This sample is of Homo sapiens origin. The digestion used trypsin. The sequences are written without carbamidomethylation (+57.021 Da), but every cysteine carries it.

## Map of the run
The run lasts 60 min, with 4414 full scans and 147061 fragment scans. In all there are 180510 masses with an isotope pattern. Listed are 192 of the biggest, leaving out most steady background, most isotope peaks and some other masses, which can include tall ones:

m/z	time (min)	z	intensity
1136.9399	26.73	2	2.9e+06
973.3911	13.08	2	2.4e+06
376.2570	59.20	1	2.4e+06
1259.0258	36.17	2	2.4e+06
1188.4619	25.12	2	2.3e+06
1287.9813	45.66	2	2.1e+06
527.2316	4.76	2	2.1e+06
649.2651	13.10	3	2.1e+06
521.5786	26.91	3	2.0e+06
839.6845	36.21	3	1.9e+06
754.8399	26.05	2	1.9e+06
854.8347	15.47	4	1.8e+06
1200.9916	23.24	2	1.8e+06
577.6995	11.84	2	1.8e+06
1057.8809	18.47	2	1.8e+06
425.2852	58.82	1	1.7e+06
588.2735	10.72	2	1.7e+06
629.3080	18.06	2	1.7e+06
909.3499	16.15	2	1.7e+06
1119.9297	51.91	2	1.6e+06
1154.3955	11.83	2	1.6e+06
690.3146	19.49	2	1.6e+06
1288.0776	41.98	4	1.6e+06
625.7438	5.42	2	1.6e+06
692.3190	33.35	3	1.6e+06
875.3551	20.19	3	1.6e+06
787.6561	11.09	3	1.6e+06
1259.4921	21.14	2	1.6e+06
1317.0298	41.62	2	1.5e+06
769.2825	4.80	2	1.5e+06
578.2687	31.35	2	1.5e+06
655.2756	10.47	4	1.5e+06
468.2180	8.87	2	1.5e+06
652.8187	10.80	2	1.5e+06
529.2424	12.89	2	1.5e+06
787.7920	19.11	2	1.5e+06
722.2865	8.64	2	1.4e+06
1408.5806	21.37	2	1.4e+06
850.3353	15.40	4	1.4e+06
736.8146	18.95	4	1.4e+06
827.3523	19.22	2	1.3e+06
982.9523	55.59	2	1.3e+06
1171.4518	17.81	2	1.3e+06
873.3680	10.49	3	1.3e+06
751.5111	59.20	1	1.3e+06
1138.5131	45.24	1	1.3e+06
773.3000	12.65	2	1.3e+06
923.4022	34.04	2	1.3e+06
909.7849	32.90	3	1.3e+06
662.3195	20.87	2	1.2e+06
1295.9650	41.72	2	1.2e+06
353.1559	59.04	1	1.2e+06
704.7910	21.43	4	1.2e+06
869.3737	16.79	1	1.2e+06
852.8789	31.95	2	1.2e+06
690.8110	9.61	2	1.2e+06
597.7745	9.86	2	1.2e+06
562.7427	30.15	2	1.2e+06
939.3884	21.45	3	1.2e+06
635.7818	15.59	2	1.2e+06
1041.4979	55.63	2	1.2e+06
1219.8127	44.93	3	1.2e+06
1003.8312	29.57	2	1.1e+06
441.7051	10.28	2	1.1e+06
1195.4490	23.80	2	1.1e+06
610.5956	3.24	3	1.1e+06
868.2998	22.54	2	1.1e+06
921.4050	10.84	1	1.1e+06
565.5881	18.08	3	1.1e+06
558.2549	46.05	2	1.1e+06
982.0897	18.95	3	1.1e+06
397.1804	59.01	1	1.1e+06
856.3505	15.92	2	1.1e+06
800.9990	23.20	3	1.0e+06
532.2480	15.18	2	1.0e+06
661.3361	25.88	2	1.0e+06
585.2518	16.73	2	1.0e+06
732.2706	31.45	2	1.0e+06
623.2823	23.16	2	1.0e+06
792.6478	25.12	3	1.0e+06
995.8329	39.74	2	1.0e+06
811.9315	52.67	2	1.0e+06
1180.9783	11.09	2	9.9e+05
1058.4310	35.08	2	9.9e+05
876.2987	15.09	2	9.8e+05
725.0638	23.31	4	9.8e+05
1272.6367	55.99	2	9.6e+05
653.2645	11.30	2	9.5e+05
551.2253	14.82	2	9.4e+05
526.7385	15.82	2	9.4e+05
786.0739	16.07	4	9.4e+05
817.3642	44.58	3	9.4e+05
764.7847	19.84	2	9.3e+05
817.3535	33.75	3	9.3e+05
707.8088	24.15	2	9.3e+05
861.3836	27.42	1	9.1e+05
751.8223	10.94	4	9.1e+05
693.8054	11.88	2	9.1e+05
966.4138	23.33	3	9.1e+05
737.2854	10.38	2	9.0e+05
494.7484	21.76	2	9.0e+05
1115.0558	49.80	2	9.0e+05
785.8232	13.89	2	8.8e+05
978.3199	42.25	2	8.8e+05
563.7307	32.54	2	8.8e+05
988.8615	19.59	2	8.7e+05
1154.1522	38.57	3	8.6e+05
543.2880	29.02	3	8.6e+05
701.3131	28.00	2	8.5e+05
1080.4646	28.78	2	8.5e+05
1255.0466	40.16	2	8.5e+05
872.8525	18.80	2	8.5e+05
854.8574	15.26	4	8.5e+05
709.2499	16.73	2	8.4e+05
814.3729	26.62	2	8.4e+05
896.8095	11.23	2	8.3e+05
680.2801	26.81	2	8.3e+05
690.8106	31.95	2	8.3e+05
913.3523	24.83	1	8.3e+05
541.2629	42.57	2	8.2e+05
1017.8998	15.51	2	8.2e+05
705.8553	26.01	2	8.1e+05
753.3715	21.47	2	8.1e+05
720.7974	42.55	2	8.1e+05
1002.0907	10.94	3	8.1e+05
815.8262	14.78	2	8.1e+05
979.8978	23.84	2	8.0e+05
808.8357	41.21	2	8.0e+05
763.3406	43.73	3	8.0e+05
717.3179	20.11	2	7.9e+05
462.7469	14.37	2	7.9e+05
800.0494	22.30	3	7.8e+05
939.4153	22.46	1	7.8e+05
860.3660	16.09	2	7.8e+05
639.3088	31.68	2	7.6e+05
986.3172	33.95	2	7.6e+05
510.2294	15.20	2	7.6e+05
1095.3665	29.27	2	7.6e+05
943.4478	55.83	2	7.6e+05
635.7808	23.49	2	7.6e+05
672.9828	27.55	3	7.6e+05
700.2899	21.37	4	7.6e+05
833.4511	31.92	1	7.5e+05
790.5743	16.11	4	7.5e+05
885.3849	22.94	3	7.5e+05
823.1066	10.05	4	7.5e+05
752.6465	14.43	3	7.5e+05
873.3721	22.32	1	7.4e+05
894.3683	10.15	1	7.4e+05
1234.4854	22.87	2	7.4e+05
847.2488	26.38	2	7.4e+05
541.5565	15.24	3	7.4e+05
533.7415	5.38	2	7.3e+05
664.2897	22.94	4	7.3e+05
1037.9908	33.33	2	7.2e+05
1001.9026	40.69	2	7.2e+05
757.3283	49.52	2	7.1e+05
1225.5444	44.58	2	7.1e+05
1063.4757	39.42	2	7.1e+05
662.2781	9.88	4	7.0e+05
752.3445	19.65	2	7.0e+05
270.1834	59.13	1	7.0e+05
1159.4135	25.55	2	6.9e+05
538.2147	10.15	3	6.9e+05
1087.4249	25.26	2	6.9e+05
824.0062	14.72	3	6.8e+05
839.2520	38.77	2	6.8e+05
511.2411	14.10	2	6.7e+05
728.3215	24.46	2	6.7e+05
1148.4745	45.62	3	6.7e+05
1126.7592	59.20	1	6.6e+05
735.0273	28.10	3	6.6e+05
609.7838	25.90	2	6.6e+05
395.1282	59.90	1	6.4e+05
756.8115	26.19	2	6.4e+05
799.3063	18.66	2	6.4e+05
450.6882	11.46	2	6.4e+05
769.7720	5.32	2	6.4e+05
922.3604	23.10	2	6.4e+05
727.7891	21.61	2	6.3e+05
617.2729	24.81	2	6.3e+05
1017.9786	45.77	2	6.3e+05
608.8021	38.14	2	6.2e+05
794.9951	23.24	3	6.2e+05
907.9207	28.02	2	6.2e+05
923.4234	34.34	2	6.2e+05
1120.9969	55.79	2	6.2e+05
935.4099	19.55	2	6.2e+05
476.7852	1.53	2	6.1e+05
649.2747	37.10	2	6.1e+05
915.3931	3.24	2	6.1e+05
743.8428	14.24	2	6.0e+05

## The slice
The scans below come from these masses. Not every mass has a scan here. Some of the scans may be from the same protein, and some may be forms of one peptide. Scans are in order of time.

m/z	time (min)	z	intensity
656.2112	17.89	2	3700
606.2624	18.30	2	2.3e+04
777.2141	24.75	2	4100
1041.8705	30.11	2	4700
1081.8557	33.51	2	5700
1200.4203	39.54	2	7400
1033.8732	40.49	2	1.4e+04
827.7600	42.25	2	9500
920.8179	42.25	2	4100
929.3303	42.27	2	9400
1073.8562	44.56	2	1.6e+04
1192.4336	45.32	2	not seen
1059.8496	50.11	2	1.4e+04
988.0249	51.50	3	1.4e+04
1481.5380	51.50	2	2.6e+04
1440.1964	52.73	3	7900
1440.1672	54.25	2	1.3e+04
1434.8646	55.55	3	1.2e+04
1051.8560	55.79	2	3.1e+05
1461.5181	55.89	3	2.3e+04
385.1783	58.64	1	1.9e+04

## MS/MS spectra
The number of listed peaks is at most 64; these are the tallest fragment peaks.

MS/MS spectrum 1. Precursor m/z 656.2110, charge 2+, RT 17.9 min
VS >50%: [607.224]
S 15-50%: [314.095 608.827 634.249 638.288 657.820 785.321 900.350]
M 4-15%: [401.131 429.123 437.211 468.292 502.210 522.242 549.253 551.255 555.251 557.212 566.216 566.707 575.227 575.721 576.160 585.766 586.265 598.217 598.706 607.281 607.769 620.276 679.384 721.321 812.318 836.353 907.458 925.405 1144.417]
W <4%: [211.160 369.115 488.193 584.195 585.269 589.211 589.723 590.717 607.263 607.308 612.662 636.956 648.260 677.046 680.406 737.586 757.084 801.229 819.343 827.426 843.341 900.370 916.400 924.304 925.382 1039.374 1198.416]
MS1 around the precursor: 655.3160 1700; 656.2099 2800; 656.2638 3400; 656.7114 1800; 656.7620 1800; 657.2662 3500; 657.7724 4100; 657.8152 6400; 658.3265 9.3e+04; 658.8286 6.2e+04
ID: S[+79.9663]DEDM[+15.9949]SNFDR (99%)
Assignments: 314.095 = b3-H3PO4, 429.123 = b4-H3PO4, 437.211 = y3, 551.255 = y4, 576.160 = b5-H3PO4, 607.224 = parent-H3PO4^2, 620.276 = y5-H2O, 638.288 = y5, 721.321 = y6-CH4SO, 785.321 = y6, 836.353 = y7-CH4SO, 900.350 = y7, 924.304 = b8-H3PO4, 1144.417 = y9

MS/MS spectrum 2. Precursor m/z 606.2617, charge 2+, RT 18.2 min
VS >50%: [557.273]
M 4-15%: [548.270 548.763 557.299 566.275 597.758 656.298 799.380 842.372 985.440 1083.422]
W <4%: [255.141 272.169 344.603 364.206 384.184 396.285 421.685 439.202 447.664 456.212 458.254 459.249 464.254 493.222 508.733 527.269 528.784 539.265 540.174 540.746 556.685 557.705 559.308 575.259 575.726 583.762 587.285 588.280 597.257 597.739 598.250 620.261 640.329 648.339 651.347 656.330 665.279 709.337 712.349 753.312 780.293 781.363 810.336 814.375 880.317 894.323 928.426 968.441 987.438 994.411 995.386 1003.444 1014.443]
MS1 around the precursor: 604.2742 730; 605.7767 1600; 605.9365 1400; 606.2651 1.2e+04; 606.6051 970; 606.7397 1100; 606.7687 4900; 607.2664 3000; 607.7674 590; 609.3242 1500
ID: KGESGQS[+79.9663]WPR (99%)
Assignments: 255.141 = y2-NH3, 272.169 = y2, 384.184 = b4-H2O, 421.685 = b8-H3PO4^2, 458.254 = y3, 493.222 = y9-H3PO4^2, 527.269 = y4-H3PO4, 557.273 = parent-H3PO4^2, 587.285 = b6, 597.257 = parent-H2O^2, 597.758 = parent-NH3^2, 656.298 = b7-H3PO4, 712.349 = y6-H3PO4, 753.312 = y5, 799.380 = y7-H3PO4, 810.336 = y6, 842.372 = b8-H3PO4, 928.426 = y8-H3PO4, 985.440 = y9-H3PO4, 1083.422 = y9

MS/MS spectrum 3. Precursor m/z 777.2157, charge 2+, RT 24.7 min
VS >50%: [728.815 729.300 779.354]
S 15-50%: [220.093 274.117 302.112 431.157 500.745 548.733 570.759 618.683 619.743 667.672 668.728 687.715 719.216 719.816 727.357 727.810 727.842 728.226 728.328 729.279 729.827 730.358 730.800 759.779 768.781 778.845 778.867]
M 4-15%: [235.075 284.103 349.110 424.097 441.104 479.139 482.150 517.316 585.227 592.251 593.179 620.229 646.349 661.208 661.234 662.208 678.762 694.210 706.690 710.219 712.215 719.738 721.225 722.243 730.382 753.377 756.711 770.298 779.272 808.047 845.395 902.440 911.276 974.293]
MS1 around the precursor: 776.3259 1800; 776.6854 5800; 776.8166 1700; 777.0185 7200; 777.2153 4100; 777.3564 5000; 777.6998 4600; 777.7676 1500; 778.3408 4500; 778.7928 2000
ID: DWEDDS[+79.9663]DEDM[+15.9949]SN (75%)
Assignments: 220.093 = y2, 274.117 = a2, 284.103 = b2-H2O, 302.112 = b2, 431.157 = b3, 482.150 = y4, 593.179 = y5-H2O, 661.208 = b5, 728.226 = parent-H3PO4^2, 974.293 = b8-H3PO4

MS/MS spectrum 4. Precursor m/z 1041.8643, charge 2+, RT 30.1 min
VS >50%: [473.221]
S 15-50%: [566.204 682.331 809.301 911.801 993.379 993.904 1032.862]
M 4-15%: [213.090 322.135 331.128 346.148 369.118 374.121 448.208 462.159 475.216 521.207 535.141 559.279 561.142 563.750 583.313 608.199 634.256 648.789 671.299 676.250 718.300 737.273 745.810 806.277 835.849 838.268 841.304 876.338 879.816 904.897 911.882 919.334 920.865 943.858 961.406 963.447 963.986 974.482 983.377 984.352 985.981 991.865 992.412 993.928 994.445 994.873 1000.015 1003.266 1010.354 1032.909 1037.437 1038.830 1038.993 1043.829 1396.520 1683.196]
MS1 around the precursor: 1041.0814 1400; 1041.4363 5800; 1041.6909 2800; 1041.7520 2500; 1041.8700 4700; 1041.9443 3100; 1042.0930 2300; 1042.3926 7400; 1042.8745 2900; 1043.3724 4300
ID: FSEDSQDS[+79.9663]DDEKM[+15.9949]PDLE (80%); FSEDS[+79.9663]QDSDDEKM[+15.9949]PDLE (5%)
Same sequence; the site is what is uncertain.
Assignments under the best match: 473.221 = y4, 566.204 = b5, 676.250 = b6-H2O, 809.301 = b7, 911.801 = b15^2, 919.334 = y16-H3PO4^2, 992.412 = y8, 1032.862 = parent-H2O^2

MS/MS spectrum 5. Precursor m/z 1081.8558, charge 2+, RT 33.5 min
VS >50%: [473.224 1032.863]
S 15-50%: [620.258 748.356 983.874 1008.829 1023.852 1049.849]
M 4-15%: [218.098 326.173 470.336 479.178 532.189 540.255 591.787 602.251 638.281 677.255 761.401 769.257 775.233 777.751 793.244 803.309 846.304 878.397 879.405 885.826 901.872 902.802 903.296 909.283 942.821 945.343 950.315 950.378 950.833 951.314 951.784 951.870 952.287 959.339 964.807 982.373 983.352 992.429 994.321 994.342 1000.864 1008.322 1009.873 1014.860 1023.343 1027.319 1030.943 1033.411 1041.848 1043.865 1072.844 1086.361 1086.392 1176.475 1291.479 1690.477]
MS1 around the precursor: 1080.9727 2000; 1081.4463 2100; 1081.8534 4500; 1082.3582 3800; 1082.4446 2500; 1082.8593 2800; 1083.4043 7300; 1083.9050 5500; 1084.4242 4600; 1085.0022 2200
ID: FSEDS[+79.9663]QDS[+79.9663]DDEKM[+15.9949]PDLE (98%)
Assignments: 326.173 = PDL internal, 473.224 = y4, 479.178 = b4, 602.251 = y5-H2O, 620.258 = y5, 748.356 = y6, 902.802 = b15-H3PO4^2, 903.296 = b15-H3PO4^2 isotope, 951.784 = b15^2, 952.287 = b15^2 isotope, 959.339 = b16-H3PO4^2, 964.807 = y15^2, 992.429 = y8, 1008.322 = b16^2, 1008.829 = b16^2 isotope, 1032.863 = parent-H3PO4^2, 1072.844 = parent-H2O^2, 1176.475 = y10-H3PO4, 1291.479 = y11-H3PO4, 1690.477 = b13

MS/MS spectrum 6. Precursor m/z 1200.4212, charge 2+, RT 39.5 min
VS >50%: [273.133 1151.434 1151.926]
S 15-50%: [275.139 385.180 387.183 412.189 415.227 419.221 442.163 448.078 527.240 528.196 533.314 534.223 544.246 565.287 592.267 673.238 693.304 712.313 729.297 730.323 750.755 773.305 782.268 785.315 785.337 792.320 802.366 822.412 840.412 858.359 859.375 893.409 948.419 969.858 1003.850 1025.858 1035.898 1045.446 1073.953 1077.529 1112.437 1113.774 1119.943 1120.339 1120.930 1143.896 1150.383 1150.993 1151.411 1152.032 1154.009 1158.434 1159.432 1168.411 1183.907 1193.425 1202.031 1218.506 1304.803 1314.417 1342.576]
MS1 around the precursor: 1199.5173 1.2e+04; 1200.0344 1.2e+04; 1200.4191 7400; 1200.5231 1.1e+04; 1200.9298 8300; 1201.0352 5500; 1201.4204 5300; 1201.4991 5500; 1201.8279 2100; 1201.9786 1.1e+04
ID: NWKDWEDDS[+79.9663]DEDM[+15.9949]SNFDR (45%)
Assignments: 273.133 = a2, 412.189 = b3-NH3, 534.223 = y4-NH3, 544.246 = b4, 712.313 = b5-H2O, 730.323 = b5, 750.755 = b11^2, 785.315 = y6, 859.375 = b6, 1151.434 = parent-H3PO4^2, 1151.926 = parent-H3PO4^2 isotope, 1158.434 = b9-H3PO4, 1159.432 = b9-H3PO4 isotope, 1168.411 = parent-CH4SO^2

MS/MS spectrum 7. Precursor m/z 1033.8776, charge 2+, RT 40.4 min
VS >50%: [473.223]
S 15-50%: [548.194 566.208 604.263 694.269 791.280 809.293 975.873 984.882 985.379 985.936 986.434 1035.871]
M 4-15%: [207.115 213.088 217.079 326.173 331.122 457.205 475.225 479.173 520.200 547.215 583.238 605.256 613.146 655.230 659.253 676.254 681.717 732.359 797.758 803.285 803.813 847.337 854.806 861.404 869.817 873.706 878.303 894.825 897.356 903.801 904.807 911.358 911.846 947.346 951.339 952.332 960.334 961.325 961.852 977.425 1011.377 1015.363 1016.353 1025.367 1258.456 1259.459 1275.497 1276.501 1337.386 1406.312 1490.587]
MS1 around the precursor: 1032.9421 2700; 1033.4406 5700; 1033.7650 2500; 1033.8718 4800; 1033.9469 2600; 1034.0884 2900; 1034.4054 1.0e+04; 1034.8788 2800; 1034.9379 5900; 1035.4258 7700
Relative to scan 5, this peptide measures about 95.96 Da lighter. Recurring here: that scan's b4 and y4. Shifted by that mass, divided by the ion's charge: scan 5's b15^2 to 903.801, b16^2 to 960.334.
ID: FSEDSQDS[+79.9663]DDEKMPDLE (98%)
Assignments: 207.115 = a2, 213.088 = PD internal, 326.173 = PDL internal, 331.122 = DSQ internal, 473.223 = y4, 479.173 = b4, 548.194 = b5-H2O, 566.208 = b5, 604.263 = y5, 676.254 = b6-H2O, 694.269 = b6, 732.359 = y6, 791.280 = b7-H2O, 797.758 = b13^2, 809.293 = b7, 854.806 = b15-H3PO4^2, 861.404 = y7, 878.303 = b8-H3PO4, 903.801 = b15^2, 911.358 = b16-H3PO4^2, 951.339 = b16-H2O^2, 960.334 = b16^2, 984.882 = parent-H3PO4^2, 985.379 = parent-H3PO4^2 isotope, 1025.367 = parent-NH3^2, 1258.456 = y10, 1259.459 = y10 isotope, 1275.497 = y11-H3PO4, 1276.501 = y11-H3PO4 isotope, 1490.587 = y13-H3PO4

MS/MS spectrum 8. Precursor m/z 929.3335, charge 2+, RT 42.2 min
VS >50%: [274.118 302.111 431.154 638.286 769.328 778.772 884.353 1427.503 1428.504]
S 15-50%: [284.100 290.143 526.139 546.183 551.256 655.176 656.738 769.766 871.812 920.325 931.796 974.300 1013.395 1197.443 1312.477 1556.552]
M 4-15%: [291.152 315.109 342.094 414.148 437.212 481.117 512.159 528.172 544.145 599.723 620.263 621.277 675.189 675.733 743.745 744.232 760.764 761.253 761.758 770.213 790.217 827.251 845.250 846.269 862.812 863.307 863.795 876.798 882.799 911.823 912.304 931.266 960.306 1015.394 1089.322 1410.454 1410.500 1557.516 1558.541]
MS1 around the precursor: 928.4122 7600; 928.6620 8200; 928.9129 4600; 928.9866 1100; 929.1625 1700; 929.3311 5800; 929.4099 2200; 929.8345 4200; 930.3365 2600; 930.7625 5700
Compared with scan 1, this peptide measures about 546.24 Da heavier. Shared peaks include scan 1's y3, y4 and y5.
ID: DWEDDS[-18.0106]DEDMSNFDR (70%); DWEDDSD[-18.0106]EDMSNFDR (15%)
Same sequence; the site is what is uncertain.
Assignments under the best match: 274.118 = a2, 284.100 = b2-H2O, 290.143 = y2, 302.111 = b2, 431.154 = b3, 437.212 = y3, 528.172 = b4-H2O, 546.183 = b4, 551.256 = y4, 638.286 = y5, 656.738 = y11^2, 769.328 = y6, 769.766 = y13-H2O^2, 778.772 = y13^2, 827.251 = b7-H2O, 845.250 = b7, 862.812 = y14-H2O^2, 863.307 = y14-NH3^2, 871.812 = y14^2, 884.353 = y7, 920.325 = parent-H2O^2, 974.300 = b8, 1013.395 = y8, 1089.322 = b9, 1197.443 = y10, 1312.477 = y11, 1410.454 = y12-NH3, 1427.503 = y12, 1428.504 = y12 isotope, 1556.552 = y13

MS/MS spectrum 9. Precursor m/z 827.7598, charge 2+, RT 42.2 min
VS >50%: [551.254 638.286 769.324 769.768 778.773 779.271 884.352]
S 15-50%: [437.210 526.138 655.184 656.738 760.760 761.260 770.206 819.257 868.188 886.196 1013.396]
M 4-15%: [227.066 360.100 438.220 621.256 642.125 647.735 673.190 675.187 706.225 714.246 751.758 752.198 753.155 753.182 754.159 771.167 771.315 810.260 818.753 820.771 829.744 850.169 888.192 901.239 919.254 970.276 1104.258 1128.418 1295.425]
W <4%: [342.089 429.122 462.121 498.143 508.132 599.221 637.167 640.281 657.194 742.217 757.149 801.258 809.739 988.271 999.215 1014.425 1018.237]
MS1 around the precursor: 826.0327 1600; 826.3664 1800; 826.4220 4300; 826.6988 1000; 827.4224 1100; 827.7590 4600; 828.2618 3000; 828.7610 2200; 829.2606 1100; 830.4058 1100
Compared with scan 1, the neutral mass is about 343.10 Da heavier. The peaks in common include that scan's y3, y4 and y5. Moved by the same mass: scan 1's y6 to 1128.418 (y9 here).
ID: EDDS[+79.9663]DEDMSNFDR (99%)
Assignments: 227.066 = b2-H2O, 342.089 = b3-H2O, 360.100 = b3, 429.122 = b4-H3PO4, 437.210 = y3, 551.254 = y4, 599.221 = y10-H3PO4^2, 621.256 = y5-NH3, 638.286 = y5, 642.125 = b5, 656.738 = y11-H3PO4^2, 673.190 = b6-H3PO4, 714.246 = y12-H3PO4^2, 753.155 = b6-H2O, 769.324 = y6, 771.167 = b6, 778.773 = parent-H3PO4^2, 779.271 = parent-H3PO4^2 isotope, 818.753 = parent-H2O^2, 819.257 = parent-H2O^2 isotope, 868.188 = b7-H2O, 884.352 = y7, 886.196 = b7, 919.254 = b8-H3PO4, 999.215 = b8-H2O, 1013.396 = y8, 1104.258 = b9, 1128.418 = y9, 1295.425 = y10

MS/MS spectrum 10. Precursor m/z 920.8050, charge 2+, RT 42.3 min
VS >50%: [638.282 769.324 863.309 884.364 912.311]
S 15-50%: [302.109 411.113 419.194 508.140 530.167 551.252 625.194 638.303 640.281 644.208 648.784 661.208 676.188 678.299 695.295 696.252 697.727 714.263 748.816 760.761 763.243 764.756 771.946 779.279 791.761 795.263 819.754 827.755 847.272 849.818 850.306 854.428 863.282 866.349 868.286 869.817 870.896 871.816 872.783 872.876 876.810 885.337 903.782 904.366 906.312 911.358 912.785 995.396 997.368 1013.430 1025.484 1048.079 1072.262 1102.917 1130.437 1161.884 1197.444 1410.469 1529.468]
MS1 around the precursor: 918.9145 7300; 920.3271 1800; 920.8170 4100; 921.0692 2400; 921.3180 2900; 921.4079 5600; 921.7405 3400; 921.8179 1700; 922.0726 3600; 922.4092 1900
Against scan 9, the neutral mass is about 186.09 Da heavier. The two peak together, so the shorter may have broken off the longer in the ion source. Shared peaks include scan 9's y4, y5, y6 and y7.
ID: WEDDS[+79.9663]DEDMSNFDR (99%)
Assignments: 419.194 = y3-H2O, 551.252 = y4, 638.282 = y5, 714.263 = y12-H3PO4^2, 763.243 = y12^2, 769.324 = y6, 827.755 = y13^2, 866.349 = y7-H2O, 871.816 = parent-H3PO4^2, 884.364 = y7, 995.396 = y8-H2O, 1072.262 = b8, 1197.444 = y10-H3PO4, 1410.469 = y11

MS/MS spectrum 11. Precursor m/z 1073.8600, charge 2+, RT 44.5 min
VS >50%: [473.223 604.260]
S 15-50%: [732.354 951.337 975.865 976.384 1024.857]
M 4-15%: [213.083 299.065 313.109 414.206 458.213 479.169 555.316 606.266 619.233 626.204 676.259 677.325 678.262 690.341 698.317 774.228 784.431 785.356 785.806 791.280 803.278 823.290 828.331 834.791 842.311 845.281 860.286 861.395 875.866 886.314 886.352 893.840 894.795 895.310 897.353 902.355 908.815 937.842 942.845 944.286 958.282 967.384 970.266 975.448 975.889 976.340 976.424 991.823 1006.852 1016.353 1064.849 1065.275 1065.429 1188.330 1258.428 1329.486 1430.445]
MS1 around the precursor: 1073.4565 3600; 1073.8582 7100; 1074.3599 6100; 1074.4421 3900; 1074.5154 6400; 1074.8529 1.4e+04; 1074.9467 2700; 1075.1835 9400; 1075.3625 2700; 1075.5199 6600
Relative to scan 7, this peptide measures about 79.96 Da heavier. The peaks in common include that scan's b4, y4, y5, y6 and y7. Shifted by that mass: scan 7's b6 to 774.228.
ID: FSEDS[+79.9663]QDS[+79.9663]DDEKMPDLE (90%); FS[+79.9663]EDSQDS[+79.9663]DDEKMPDLE (10%)
Same sequence; the site is what is uncertain.
Assignments under the best match: 213.083 = PD internal, 473.223 = y4, 479.169 = b4, 604.260 = y5, 676.259 = b6-H3PO4, 732.354 = y6, 774.228 = b6, 791.280 = b7-H3PO4, 861.395 = y7, 894.795 = b15-H3PO4^2, 951.337 = b16-H3PO4^2, 958.282 = b8-H3PO4, 976.424 = y8, 1024.857 = parent-H3PO4^2, 1064.849 = parent-H2O^2, 1188.330 = b10-H3PO4

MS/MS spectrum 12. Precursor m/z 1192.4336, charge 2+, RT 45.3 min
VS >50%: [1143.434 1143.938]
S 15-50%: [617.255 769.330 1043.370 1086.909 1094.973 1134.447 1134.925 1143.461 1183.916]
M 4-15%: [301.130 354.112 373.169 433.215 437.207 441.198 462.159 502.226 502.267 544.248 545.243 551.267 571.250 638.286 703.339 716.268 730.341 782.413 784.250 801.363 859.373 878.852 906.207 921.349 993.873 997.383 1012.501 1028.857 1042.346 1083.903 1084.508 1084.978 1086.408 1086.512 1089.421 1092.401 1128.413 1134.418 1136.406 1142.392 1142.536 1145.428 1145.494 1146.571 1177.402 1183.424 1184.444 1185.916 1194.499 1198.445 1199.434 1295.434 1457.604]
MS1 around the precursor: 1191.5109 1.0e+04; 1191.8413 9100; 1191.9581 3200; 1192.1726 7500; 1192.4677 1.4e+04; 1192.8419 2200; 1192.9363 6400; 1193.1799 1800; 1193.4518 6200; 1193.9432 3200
Relative to scan 9, this peptide measures about 729.35 Da heavier. The peaks in common include that scan's y3, y4, y5, y6, y9 and y10.
ID: NWKDWEDDS[+79.9663]DEDMSNFDR (99%)
Assignments: 301.130 = b2, 437.207 = y3, 544.248 = b4, 551.267 = y4, 638.286 = y5, 730.341 = b5, 769.330 = y6, 859.373 = b6, 1042.346 = y16^2, 1086.408 = y17-H3PO4^2, 1086.909 = y17-H3PO4^2 isotope, 1089.421 = b8, 1128.413 = y9, 1143.434 = parent-H3PO4^2, 1143.938 = parent-H3PO4^2 isotope, 1183.424 = parent-H2O^2, 1183.916 = parent-NH3^2, 1295.434 = y10

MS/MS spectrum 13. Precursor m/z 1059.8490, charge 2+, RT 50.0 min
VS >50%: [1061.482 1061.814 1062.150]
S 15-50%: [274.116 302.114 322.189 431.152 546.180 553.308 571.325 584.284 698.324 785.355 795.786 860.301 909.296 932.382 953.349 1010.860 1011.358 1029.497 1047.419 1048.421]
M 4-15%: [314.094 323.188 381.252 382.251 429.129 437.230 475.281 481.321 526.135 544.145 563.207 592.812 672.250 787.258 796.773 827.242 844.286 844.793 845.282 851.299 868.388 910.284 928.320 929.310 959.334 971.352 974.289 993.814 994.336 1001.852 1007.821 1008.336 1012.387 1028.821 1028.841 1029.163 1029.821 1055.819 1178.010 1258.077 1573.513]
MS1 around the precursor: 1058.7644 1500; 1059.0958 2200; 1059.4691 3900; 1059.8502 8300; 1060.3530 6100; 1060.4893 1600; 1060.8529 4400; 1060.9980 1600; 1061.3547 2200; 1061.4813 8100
ID: DWEDDS[+79.9663]DEDM[+15.9949]SNFDRF (99%)
Assignments: 274.116 = a2, 302.114 = b2, 322.189 = y2, 431.152 = b3, 546.180 = b4, 584.284 = y4, 698.324 = y5, 785.355 = y6, 787.258 = y12^2, 795.786 = y13-H3PO4^2, 860.301 = y14-H3PO4^2, 868.388 = y7-CH4SO, 909.296 = y14^2, 928.320 = b15-H3PO4^2, 932.382 = y7, 953.349 = y15-H3PO4^2, 974.289 = b8-H3PO4, 993.814 = y15-NH3^2, 1010.860 = parent-H3PO4^2, 1011.358 = parent-H3PO4^2 isotope, 1047.419 = y8, 1048.421 = y8 isotope, 1573.513 = y12

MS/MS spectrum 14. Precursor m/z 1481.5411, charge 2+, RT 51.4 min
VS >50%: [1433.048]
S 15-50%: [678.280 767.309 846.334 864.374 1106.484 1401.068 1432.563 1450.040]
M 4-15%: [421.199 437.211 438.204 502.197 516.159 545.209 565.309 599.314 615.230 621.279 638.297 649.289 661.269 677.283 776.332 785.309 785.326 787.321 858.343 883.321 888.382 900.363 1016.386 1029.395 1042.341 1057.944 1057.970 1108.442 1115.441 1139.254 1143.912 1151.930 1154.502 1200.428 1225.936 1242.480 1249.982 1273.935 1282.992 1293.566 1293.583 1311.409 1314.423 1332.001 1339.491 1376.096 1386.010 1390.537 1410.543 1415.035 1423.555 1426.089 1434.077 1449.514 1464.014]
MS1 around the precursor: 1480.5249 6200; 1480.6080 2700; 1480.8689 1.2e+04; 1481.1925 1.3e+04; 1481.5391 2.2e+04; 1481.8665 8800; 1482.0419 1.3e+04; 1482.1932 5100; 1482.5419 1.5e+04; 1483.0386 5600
Compared with scan 1, the neutral mass is about 1650.66 Da heavier. Shared peaks include scan 1's y3, y5, y6 and y7.
ID: SVDFNNWKDWEDDS[+79.9663]DEDM[+15.9949]SNFDR (90%)
Assignments: 437.211 = y3, 638.297 = y5, 677.283 = b6, 767.309 = y6-H2O, 785.326 = y6, 846.334 = b7-NH3, 883.321 = y7-NH3, 900.363 = y7, 1029.395 = y8, 1106.484 = b9, 1200.428 = y18^2, 1311.409 = y10, 1339.491 = y21-H3PO4^2, 1432.563 = parent-H3PO4^2

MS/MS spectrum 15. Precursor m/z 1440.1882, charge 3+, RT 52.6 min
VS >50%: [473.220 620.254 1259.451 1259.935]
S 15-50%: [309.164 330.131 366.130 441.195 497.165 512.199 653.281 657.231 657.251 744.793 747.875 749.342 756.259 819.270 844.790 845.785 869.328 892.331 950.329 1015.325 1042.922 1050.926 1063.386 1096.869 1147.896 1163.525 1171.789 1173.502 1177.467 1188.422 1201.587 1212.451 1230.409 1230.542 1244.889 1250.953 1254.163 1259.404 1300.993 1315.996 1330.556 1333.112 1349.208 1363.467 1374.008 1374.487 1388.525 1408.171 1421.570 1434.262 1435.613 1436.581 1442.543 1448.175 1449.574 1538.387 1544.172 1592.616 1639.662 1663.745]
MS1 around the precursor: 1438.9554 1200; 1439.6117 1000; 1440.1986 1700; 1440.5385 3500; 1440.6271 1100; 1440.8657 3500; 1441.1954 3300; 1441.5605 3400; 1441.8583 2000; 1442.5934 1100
ID: FSEM[+15.9949]MNNMGGDEDVDLPEVDGADDDSQDS[+79.9663]DDEKM[+15.9949]PDLE (40%); FSEMM[+15.9949]NNMGGDEDVDLPEVDGADDDS[+79.9663]QDSDDEKM[+15.9949]PDLE (10%); FSEM[+15.9949]MNNMGGDEDVDLPEVDGADDDS[+79.9663]QDSDDEKM[+15.9949]PDLE (5%)
Same sequence; the site is what is uncertain.
Assignments under the best match: 441.195 = PEVD internal, 473.220 = y4, 620.254 = y5, 756.259 = b6, 1096.869 = y19^2, 1230.409 = b11, 1250.953 = y22-NH3^2, 1259.451 = y22^2, 1315.996 = y23^2

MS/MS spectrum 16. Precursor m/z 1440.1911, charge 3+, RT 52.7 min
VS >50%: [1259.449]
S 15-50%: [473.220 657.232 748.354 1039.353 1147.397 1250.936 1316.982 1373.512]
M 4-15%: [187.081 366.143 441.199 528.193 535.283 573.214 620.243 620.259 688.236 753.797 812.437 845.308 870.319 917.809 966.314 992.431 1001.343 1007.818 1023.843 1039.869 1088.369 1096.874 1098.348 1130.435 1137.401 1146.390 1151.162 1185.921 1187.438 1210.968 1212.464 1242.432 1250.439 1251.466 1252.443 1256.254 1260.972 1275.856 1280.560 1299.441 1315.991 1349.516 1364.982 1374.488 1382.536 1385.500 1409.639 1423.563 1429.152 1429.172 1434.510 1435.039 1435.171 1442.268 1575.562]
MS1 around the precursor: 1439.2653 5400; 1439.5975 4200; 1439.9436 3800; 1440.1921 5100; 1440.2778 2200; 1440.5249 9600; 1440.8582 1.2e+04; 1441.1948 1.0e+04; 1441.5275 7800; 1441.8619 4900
ID: FSEMM[+15.9949]NNMGGDEDVDLPEVDGADDDSQDS[+79.9663]DDEKM[+15.9949]PDLE (35%); FSEM[+15.9949]MNNMGGDEDVDLPEVDGADDDSQDS[+79.9663]DDEKM[+15.9949]PDLE (35%); FSEMM[+15.9949]NNMGGDEDVDLPEVDGADDDS[+79.9663]QDSDDEKM[+15.9949]PDLE (15%); FSEMMNNM[+15.9949]GGDEDVDLPEVDGADDDSQDS[+79.9663]DDEKM[+15.9949]PDLE (5%)
Same sequence; the site is what is uncertain.
Assignments under the best match: 441.199 = PEVD internal, 473.220 = y4, 620.259 = y5, 748.354 = y6, 753.797 = y13-H3PO4^2, 870.319 = b7, 917.809 = y15^2, 966.314 = y16-H2O^2, 992.431 = y8, 1001.343 = b8, 1039.353 = y18^2, 1088.369 = y19-NH3^2, 1096.874 = y19^2, 1098.348 = b10-NH3, 1137.401 = y20-H2O^2, 1146.390 = y20^2, 1250.439 = y22-H2O^2, 1250.936 = y22-NH3^2, 1259.449 = y22^2, 1315.991 = y23^2, 1364.982 = y24-NH3^2, 1373.512 = y24^2, 1434.510 = parent-NH3^3

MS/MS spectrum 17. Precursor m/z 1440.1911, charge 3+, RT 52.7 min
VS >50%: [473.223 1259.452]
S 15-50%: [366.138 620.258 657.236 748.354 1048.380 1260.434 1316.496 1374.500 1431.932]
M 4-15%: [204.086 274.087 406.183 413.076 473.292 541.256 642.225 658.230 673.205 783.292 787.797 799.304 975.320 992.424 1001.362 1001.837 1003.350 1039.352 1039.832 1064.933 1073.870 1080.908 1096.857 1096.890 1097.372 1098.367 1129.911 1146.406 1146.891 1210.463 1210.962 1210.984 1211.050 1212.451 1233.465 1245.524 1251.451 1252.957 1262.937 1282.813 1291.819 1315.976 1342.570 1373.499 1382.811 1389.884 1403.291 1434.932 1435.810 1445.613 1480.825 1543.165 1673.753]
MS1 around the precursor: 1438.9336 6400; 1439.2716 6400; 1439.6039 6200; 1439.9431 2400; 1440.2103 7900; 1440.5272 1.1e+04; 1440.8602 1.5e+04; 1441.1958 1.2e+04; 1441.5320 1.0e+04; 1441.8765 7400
ID: FSEMM[+15.9949]NNMGGDEDVDLPEVDGADDDSQDS[+79.9663]DDEKM[+15.9949]PDLE (40%); FSEM[+15.9949]MNNMGGDEDVDLPEVDGADDDSQDS[+79.9663]DDEKM[+15.9949]PDLE (35%); FSEM[+15.9949]MNNMGGDEDVDLPEVDGADDDS[+79.9663]QDSDDEKM[+15.9949]PDLE (10%)
Same sequence; the site is what is uncertain.
Assignments under the best match: 473.223 = y4, 620.258 = y5, 642.225 = b5, 748.354 = y6, 975.320 = y16^2, 992.424 = y8, 1001.362 = b8, 1001.837 = y17-H2O^2, 1039.352 = y18^2, 1096.857 = y19^2, 1097.372 = b10-H2O, 1098.367 = b10-NH3, 1146.406 = y20^2, 1210.463 = y22-H3PO4^2, 1210.962 = y22-H3PO4^2 isotope, 1259.452 = y22^2, 1315.976 = y23^2, 1373.499 = y24^2

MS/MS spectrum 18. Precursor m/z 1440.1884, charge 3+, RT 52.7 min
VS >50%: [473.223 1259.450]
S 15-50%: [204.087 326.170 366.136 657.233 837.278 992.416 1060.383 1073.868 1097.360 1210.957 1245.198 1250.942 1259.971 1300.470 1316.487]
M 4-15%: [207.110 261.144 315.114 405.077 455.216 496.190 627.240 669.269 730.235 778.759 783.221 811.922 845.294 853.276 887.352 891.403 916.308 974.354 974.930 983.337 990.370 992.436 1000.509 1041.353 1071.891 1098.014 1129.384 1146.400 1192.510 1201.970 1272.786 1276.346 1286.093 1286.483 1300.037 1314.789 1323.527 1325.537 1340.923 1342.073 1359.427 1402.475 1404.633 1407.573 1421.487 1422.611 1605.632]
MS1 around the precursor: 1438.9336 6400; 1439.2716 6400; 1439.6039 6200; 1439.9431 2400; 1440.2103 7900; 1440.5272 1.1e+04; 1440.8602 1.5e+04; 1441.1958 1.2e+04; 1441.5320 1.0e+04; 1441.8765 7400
ID: FSEM[+15.9949]MNNMGGDEDVDLPEVDGADDDSQDS[+79.9663]DDEKM[+15.9949]PDLE (30%); FSEMM[+15.9949]NNMGGDEDVDLPEVDGADDDS[+79.9663]QDSDDEKM[+15.9949]PDLE (15%); FSEM[+15.9949]MNNMGGDEDVDLPEVDGADDDS[+79.9663]QDSDDEKM[+15.9949]PDLE (10%); FSEMMNNM[+15.9949]GGDEDVDLPEVDGADDDS[+79.9663]QDSDDEKM[+15.9949]PDLE (5%)
Same sequence; the site is what is uncertain.
Assignments under the best match: 207.110 = a2, 261.144 = y2, 326.170 = DLP internal, 455.216 = y4-H2O, 473.223 = y4, 853.276 = b7-NH3, 983.337 = b8-H2O, 990.370 = y18-H3PO4^2, 992.416 = y8, 1041.353 = b9-NH3, 1146.400 = y20^2, 1250.942 = y22-NH3^2, 1259.450 = y22^2

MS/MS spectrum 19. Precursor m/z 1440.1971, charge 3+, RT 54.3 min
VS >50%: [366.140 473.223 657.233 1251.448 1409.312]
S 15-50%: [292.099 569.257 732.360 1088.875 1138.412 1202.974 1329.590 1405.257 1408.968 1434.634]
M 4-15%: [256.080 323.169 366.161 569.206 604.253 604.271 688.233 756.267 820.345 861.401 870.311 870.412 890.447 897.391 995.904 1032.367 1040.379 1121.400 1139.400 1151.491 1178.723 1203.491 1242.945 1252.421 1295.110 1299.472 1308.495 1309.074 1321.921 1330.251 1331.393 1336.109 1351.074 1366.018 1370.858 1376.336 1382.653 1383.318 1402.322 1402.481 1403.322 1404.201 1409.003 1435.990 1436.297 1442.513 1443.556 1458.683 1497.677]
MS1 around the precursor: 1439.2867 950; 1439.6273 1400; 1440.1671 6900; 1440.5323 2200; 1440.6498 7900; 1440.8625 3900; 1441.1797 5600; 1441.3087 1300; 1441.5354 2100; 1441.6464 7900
ID: FSEM[+15.9949]MNNM[+15.9949]GGDEDVDLPEVDGADDDSQDS[+79.9663]DDEKMPDLE (25%); FSEMM[+15.9949]NNM[+15.9949]GGDEDVDLPEVDGADDDSQDS[+79.9663]DDEKMPDLE (25%); FSEM[+15.9949]MNNM[+15.9949]GGDEDVDLPEVDGADDDS[+79.9663]QDSDDEKMPDLE (5%)
Same sequence; the site is what is uncertain.
Assignments under the best match: 473.223 = y4, 569.257 = PEVDGA internal, 604.271 = y5, 732.360 = y6, 756.267 = b6, 861.401 = y7, 870.311 = b7, 1088.875 = y19^2, 1138.412 = y20^2, 1242.945 = y22-NH3^2, 1251.448 = y22^2, 1299.472 = y23-NH3^2

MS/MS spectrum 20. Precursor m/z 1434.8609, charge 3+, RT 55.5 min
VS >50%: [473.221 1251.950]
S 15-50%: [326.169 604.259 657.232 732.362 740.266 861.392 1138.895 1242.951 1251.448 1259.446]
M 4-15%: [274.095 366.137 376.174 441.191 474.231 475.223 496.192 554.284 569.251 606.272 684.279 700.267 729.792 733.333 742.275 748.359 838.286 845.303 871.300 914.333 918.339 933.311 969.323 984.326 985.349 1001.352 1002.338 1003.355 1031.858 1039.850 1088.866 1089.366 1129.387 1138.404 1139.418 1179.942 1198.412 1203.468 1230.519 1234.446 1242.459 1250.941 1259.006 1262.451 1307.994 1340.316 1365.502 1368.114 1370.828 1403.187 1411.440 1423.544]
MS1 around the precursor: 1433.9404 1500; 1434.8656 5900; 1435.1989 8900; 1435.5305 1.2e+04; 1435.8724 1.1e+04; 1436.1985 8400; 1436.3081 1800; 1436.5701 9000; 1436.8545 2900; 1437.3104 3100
ID: FSEMMNNM[+15.9949]GGDEDVDLPEVDGADDDSQDS[+79.9663]DDEKMPDLE (55%); FSEMMNNM[+15.9949]GGDEDVDLPEVDGADDDS[+79.9663]QDSDDEKMPDLE (15%); FSEMM[+15.9949]NNMGGDEDVDLPEVDGADDDSQDS[+79.9663]DDEKMPDLE (10%); FSEM[+15.9949]MNNMGGDEDVDLPEVDGADDDSQDS[+79.9663]DDEKMPDLE (5%)
Same sequence; the site is what is uncertain.
Assignments under the best match: 326.169 = DLP internal, 376.174 = y3, 473.221 = y4, 569.251 = PEVDGA internal, 604.259 = y5, 732.362 = y6, 740.266 = b6, 742.275 = y12-H2O^2, 861.392 = y7, 918.339 = y16-H3PO4^2, 984.326 = b8-NH3, 1001.352 = b8, 1088.866 = y19^2, 1089.366 = y19^2 isotope, 1129.387 = y20-H2O^2, 1138.404 = y20^2, 1242.459 = y22-H2O^2, 1242.951 = y22-NH3^2, 1251.448 = y22^2, 1251.950 = y22^2 isotope, 1259.006 = y23-H3PO4^2, 1307.994 = y23^2, 1365.502 = y24^2, 1423.544 = y26-H3PO4^2

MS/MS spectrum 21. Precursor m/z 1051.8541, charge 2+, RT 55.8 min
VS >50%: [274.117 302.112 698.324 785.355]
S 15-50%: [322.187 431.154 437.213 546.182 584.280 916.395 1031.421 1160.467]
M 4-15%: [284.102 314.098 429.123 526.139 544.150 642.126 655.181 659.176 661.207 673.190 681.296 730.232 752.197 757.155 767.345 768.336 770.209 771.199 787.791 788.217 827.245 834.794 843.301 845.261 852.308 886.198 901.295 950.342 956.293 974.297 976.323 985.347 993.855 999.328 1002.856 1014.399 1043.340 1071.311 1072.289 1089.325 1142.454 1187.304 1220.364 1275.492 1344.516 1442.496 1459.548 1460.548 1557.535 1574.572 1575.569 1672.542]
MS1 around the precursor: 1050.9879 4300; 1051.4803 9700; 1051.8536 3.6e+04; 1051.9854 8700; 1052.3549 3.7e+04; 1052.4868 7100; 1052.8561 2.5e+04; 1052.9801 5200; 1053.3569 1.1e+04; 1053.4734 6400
Compared with scan 13, the neutral mass is about 15.99 Da lighter. Shared peaks include scan 13's b2, b3, b4, y2, y4, y5 and y6. Shifted by that mass, divided by the ion's charge: scan 13's y7 to 916.395, y8 to 1031.421, y14^2 to 901.295.
ID: DWEDDS[+79.9663]DEDMSNFDRF (99%)
Assignments: 274.117 = a2, 284.102 = b2-H2O, 302.112 = b2, 322.187 = y2, 431.154 = b3, 437.213 = y3, 546.182 = b4, 584.280 = y4, 661.207 = b5, 681.296 = y5-NH3, 698.324 = y5, 730.232 = b6-H3PO4, 767.345 = y6-H2O, 768.336 = y6-NH3, 785.355 = y6, 787.791 = y13-H3PO4^2, 845.261 = b7-H3PO4, 852.308 = y14-H3PO4^2, 901.295 = y14^2, 916.395 = y7, 974.297 = b8-H3PO4, 1002.856 = parent-H3PO4^2, 1014.399 = y8-NH3, 1031.421 = y8, 1043.340 = parent-NH3^2, 1089.325 = b9-H3PO4, 1142.454 = y9-H2O, 1160.467 = y9, 1187.304 = b9, 1220.364 = b10-H3PO4, 1275.492 = y10, 1344.516 = y11-H3PO4, 1442.496 = y11, 1459.548 = y12-H3PO4, 1460.548 = y12-H3PO4 isotope, 1574.572 = y13-H3PO4, 1575.569 = y13-H3PO4 isotope, 1672.542 = y13

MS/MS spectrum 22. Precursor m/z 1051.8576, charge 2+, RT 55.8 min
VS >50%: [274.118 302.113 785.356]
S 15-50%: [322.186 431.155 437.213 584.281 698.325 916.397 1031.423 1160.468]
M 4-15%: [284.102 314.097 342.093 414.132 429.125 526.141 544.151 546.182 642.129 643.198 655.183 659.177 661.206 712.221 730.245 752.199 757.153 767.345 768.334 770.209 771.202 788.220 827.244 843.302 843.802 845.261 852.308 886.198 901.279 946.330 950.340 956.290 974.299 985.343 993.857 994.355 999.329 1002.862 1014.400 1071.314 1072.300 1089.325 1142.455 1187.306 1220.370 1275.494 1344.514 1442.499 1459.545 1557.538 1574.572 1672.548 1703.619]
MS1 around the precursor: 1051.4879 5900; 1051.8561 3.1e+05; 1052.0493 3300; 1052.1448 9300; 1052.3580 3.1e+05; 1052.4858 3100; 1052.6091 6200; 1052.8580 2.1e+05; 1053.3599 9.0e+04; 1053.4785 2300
Same precursor as scan 21 and at about the same time. The peaks in common include scan 21's y5, y6, y7, y8, y9, y10, y11 and y13.
ID: DWEDDS[+79.9663]DEDMSNFDRF (99%)
Assignments: 274.118 = a2, 284.102 = b2-H2O, 302.113 = b2, 322.186 = y2, 431.155 = b3, 437.213 = y3, 546.182 = b4, 584.281 = y4, 643.198 = b5-H2O, 661.206 = b5, 698.325 = y5, 767.345 = y6-H2O, 768.334 = y6-NH3, 785.356 = y6, 845.261 = b7-H3PO4, 852.308 = y14-H3PO4^2, 916.397 = y7, 974.299 = b8-H3PO4, 1002.862 = parent-H3PO4^2, 1014.400 = y8-NH3, 1031.423 = y8, 1089.325 = b9-H3PO4, 1142.455 = y9-H2O, 1160.468 = y9, 1187.306 = b9, 1220.370 = b10-H3PO4, 1275.494 = y10, 1344.514 = y11-H3PO4, 1442.499 = y11, 1459.545 = y12-H3PO4, 1574.572 = y13-H3PO4, 1672.548 = y13, 1703.619 = y14-H3PO4

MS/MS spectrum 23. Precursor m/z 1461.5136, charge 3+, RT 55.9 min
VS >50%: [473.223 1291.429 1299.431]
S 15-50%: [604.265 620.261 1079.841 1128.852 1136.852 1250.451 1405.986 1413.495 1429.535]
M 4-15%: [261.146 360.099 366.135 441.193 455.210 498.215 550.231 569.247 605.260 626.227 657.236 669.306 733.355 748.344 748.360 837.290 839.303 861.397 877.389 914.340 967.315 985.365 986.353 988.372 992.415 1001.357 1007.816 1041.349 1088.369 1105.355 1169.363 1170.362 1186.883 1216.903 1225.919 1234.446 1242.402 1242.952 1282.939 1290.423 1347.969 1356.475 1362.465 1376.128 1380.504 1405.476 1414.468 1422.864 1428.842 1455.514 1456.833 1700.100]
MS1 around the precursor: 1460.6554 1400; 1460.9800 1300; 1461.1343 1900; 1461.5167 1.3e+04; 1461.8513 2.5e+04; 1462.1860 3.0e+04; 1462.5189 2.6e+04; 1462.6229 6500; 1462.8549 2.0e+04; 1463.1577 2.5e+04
ID: FSEMMNNMGGDEDVDLPEVDGADDDS[+79.9663]QDS[+79.9663]DDEKM[+15.9949]PDLE (90%)
Assignments: 261.146 = y2, 455.210 = y4-H2O, 473.223 = y4, 498.215 = PEVDG internal, 620.261 = y5, 626.227 = b5, 748.360 = y6, 837.290 = b7-NH3, 877.389 = y7, 985.365 = b8, 992.415 = y8, 1136.852 = y19^2, 1242.402 = y21-NH3^2, 1250.451 = y22-H3PO4^2, 1290.423 = y22-H2O^2, 1299.431 = y22^2, 1413.495 = y24^2, 1428.842 = parent-H3PO4^3, 1455.514 = parent-H2O^3

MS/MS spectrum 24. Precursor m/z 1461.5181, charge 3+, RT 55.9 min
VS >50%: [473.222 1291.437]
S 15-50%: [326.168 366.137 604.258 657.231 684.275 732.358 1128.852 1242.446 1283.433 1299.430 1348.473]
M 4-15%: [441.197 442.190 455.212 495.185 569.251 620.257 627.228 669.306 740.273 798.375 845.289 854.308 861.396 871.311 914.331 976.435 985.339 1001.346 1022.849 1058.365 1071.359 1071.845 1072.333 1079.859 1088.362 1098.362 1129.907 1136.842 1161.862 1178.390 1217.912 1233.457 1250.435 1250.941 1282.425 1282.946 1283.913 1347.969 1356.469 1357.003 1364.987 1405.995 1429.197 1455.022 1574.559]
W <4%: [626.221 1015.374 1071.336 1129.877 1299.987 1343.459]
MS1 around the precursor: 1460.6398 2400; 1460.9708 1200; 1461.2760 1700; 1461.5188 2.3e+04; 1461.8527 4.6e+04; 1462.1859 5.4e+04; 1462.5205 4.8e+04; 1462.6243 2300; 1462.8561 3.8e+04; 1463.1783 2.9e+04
ID: FSEMMNNM[+15.9949]GGDEDVDLPEVDGADDDS[+79.9663]QDS[+79.9663]DDEKMPDLE (90%)
Assignments: 326.168 = DLP internal, 441.197 = PEVD internal, 455.212 = y4-H2O, 473.222 = y4, 495.185 = b4, 569.251 = PEVDGA internal, 604.258 = y5, 626.221 = b5, 732.358 = y6, 740.273 = b6, 854.308 = b7, 861.396 = y7, 976.435 = y8, 1001.346 = b8, 1058.365 = b9, 1071.336 = y18^2, 1079.859 = y19-H3PO4^2, 1098.362 = b10-NH3, 1128.852 = y19^2, 1178.390 = y20^2, 1242.446 = y22-H3PO4^2, 1282.425 = y22-H2O^2, 1282.946 = y22-NH3^2, 1291.437 = y22^2, 1347.969 = y23^2, 1348.473 = y23^2 isotope, 1356.469 = y11-NH3, 1455.022 = y25^2

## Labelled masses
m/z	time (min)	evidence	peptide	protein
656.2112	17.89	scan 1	S[+79.9663]DEDM[+15.9949]SNFDR	PTGES3
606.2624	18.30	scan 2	KGESGQS[+79.9663]WPR	PTGES3
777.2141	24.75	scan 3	DWEDDS[+79.9663]DEDM[+15.9949]SN (uncertain)	PTGES3, if the peptide is right
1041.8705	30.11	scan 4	FSEDSQDS[+79.9663]DDEKM[+15.9949]PDLE (site uncertain)	a variant or close relative of PTGES3
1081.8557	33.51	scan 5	FSEDS[+79.9663]QDS[+79.9663]DDEKM[+15.9949]PDLE	a variant or close relative of PTGES3
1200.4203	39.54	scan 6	NWKDWEDDS[+79.9663]DEDM[+15.9949]SNFDR (only a guess)	PTGES3, if the peptide is right
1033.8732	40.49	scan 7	FSEDSQDS[+79.9663]DDEKMPDLE	a variant or close relative of PTGES3
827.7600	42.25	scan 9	EDDS[+79.9663]DEDMSNFDR	PTGES3
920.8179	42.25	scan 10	WEDDS[+79.9663]DEDMSNFDR	PTGES3
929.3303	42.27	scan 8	DWEDDS[-18.0106]DEDMSNFDR (site uncertain)	PTGES3
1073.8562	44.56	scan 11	FSEDS[+79.9663]QDS[+79.9663]DDEKMPDLE (site uncertain)	a variant or close relative of PTGES3
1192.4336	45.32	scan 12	NWKDWEDDS[+79.9663]DEDMSNFDR	PTGES3
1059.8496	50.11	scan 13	DWEDDS[+79.9663]DEDM[+15.9949]SNFDRF	PTGES3
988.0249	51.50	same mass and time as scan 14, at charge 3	SVDFNNWKDWEDDS[+79.9663]DEDM[+15.9949]SNFDR	PTGES3
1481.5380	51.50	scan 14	SVDFNNWKDWEDDS[+79.9663]DEDM[+15.9949]SNFDR	PTGES3
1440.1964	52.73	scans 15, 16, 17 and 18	FSEM[+15.9949]MNNMGGDEDVDLPEVDGADDDSQDS[+79.9663]DDEKM[+15.9949]PDLE (only a guess)	PTGES3, if the peptide is right
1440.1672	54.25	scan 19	FSEM[+15.9949]MNNM[+15.9949]GGDEDVDLPEVDGADDDSQDS[+79.9663]DDEKMPDLE (only a guess)	PTGES3, if the peptide is right
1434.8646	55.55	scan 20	FSEMMNNM[+15.9949]GGDEDVDLPEVDGADDDSQDS[+79.9663]DDEKMPDLE (site uncertain)	PTGES3
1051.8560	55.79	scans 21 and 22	DWEDDS[+79.9663]DEDMSNFDRF	PTGES3
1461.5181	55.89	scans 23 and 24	FSEMMNNM[+15.9949]GGDEDVDLPEVDGADDDS[+79.9663]QDS[+79.9663]DDEKMPDLE	PTGES3
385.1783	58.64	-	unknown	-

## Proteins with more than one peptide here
- Scans 1, 2, 4, 5, 7, 8, 9, 10, 11, 12, 13, 14, 16, 17, 20, 21, 22, 23 and 24: 10 peptides of Prostaglandin E synthase 3 (PTGES3, Q15185) or of its close relatives. Scans 3, 6, 15, 18 and 19 may belong here too.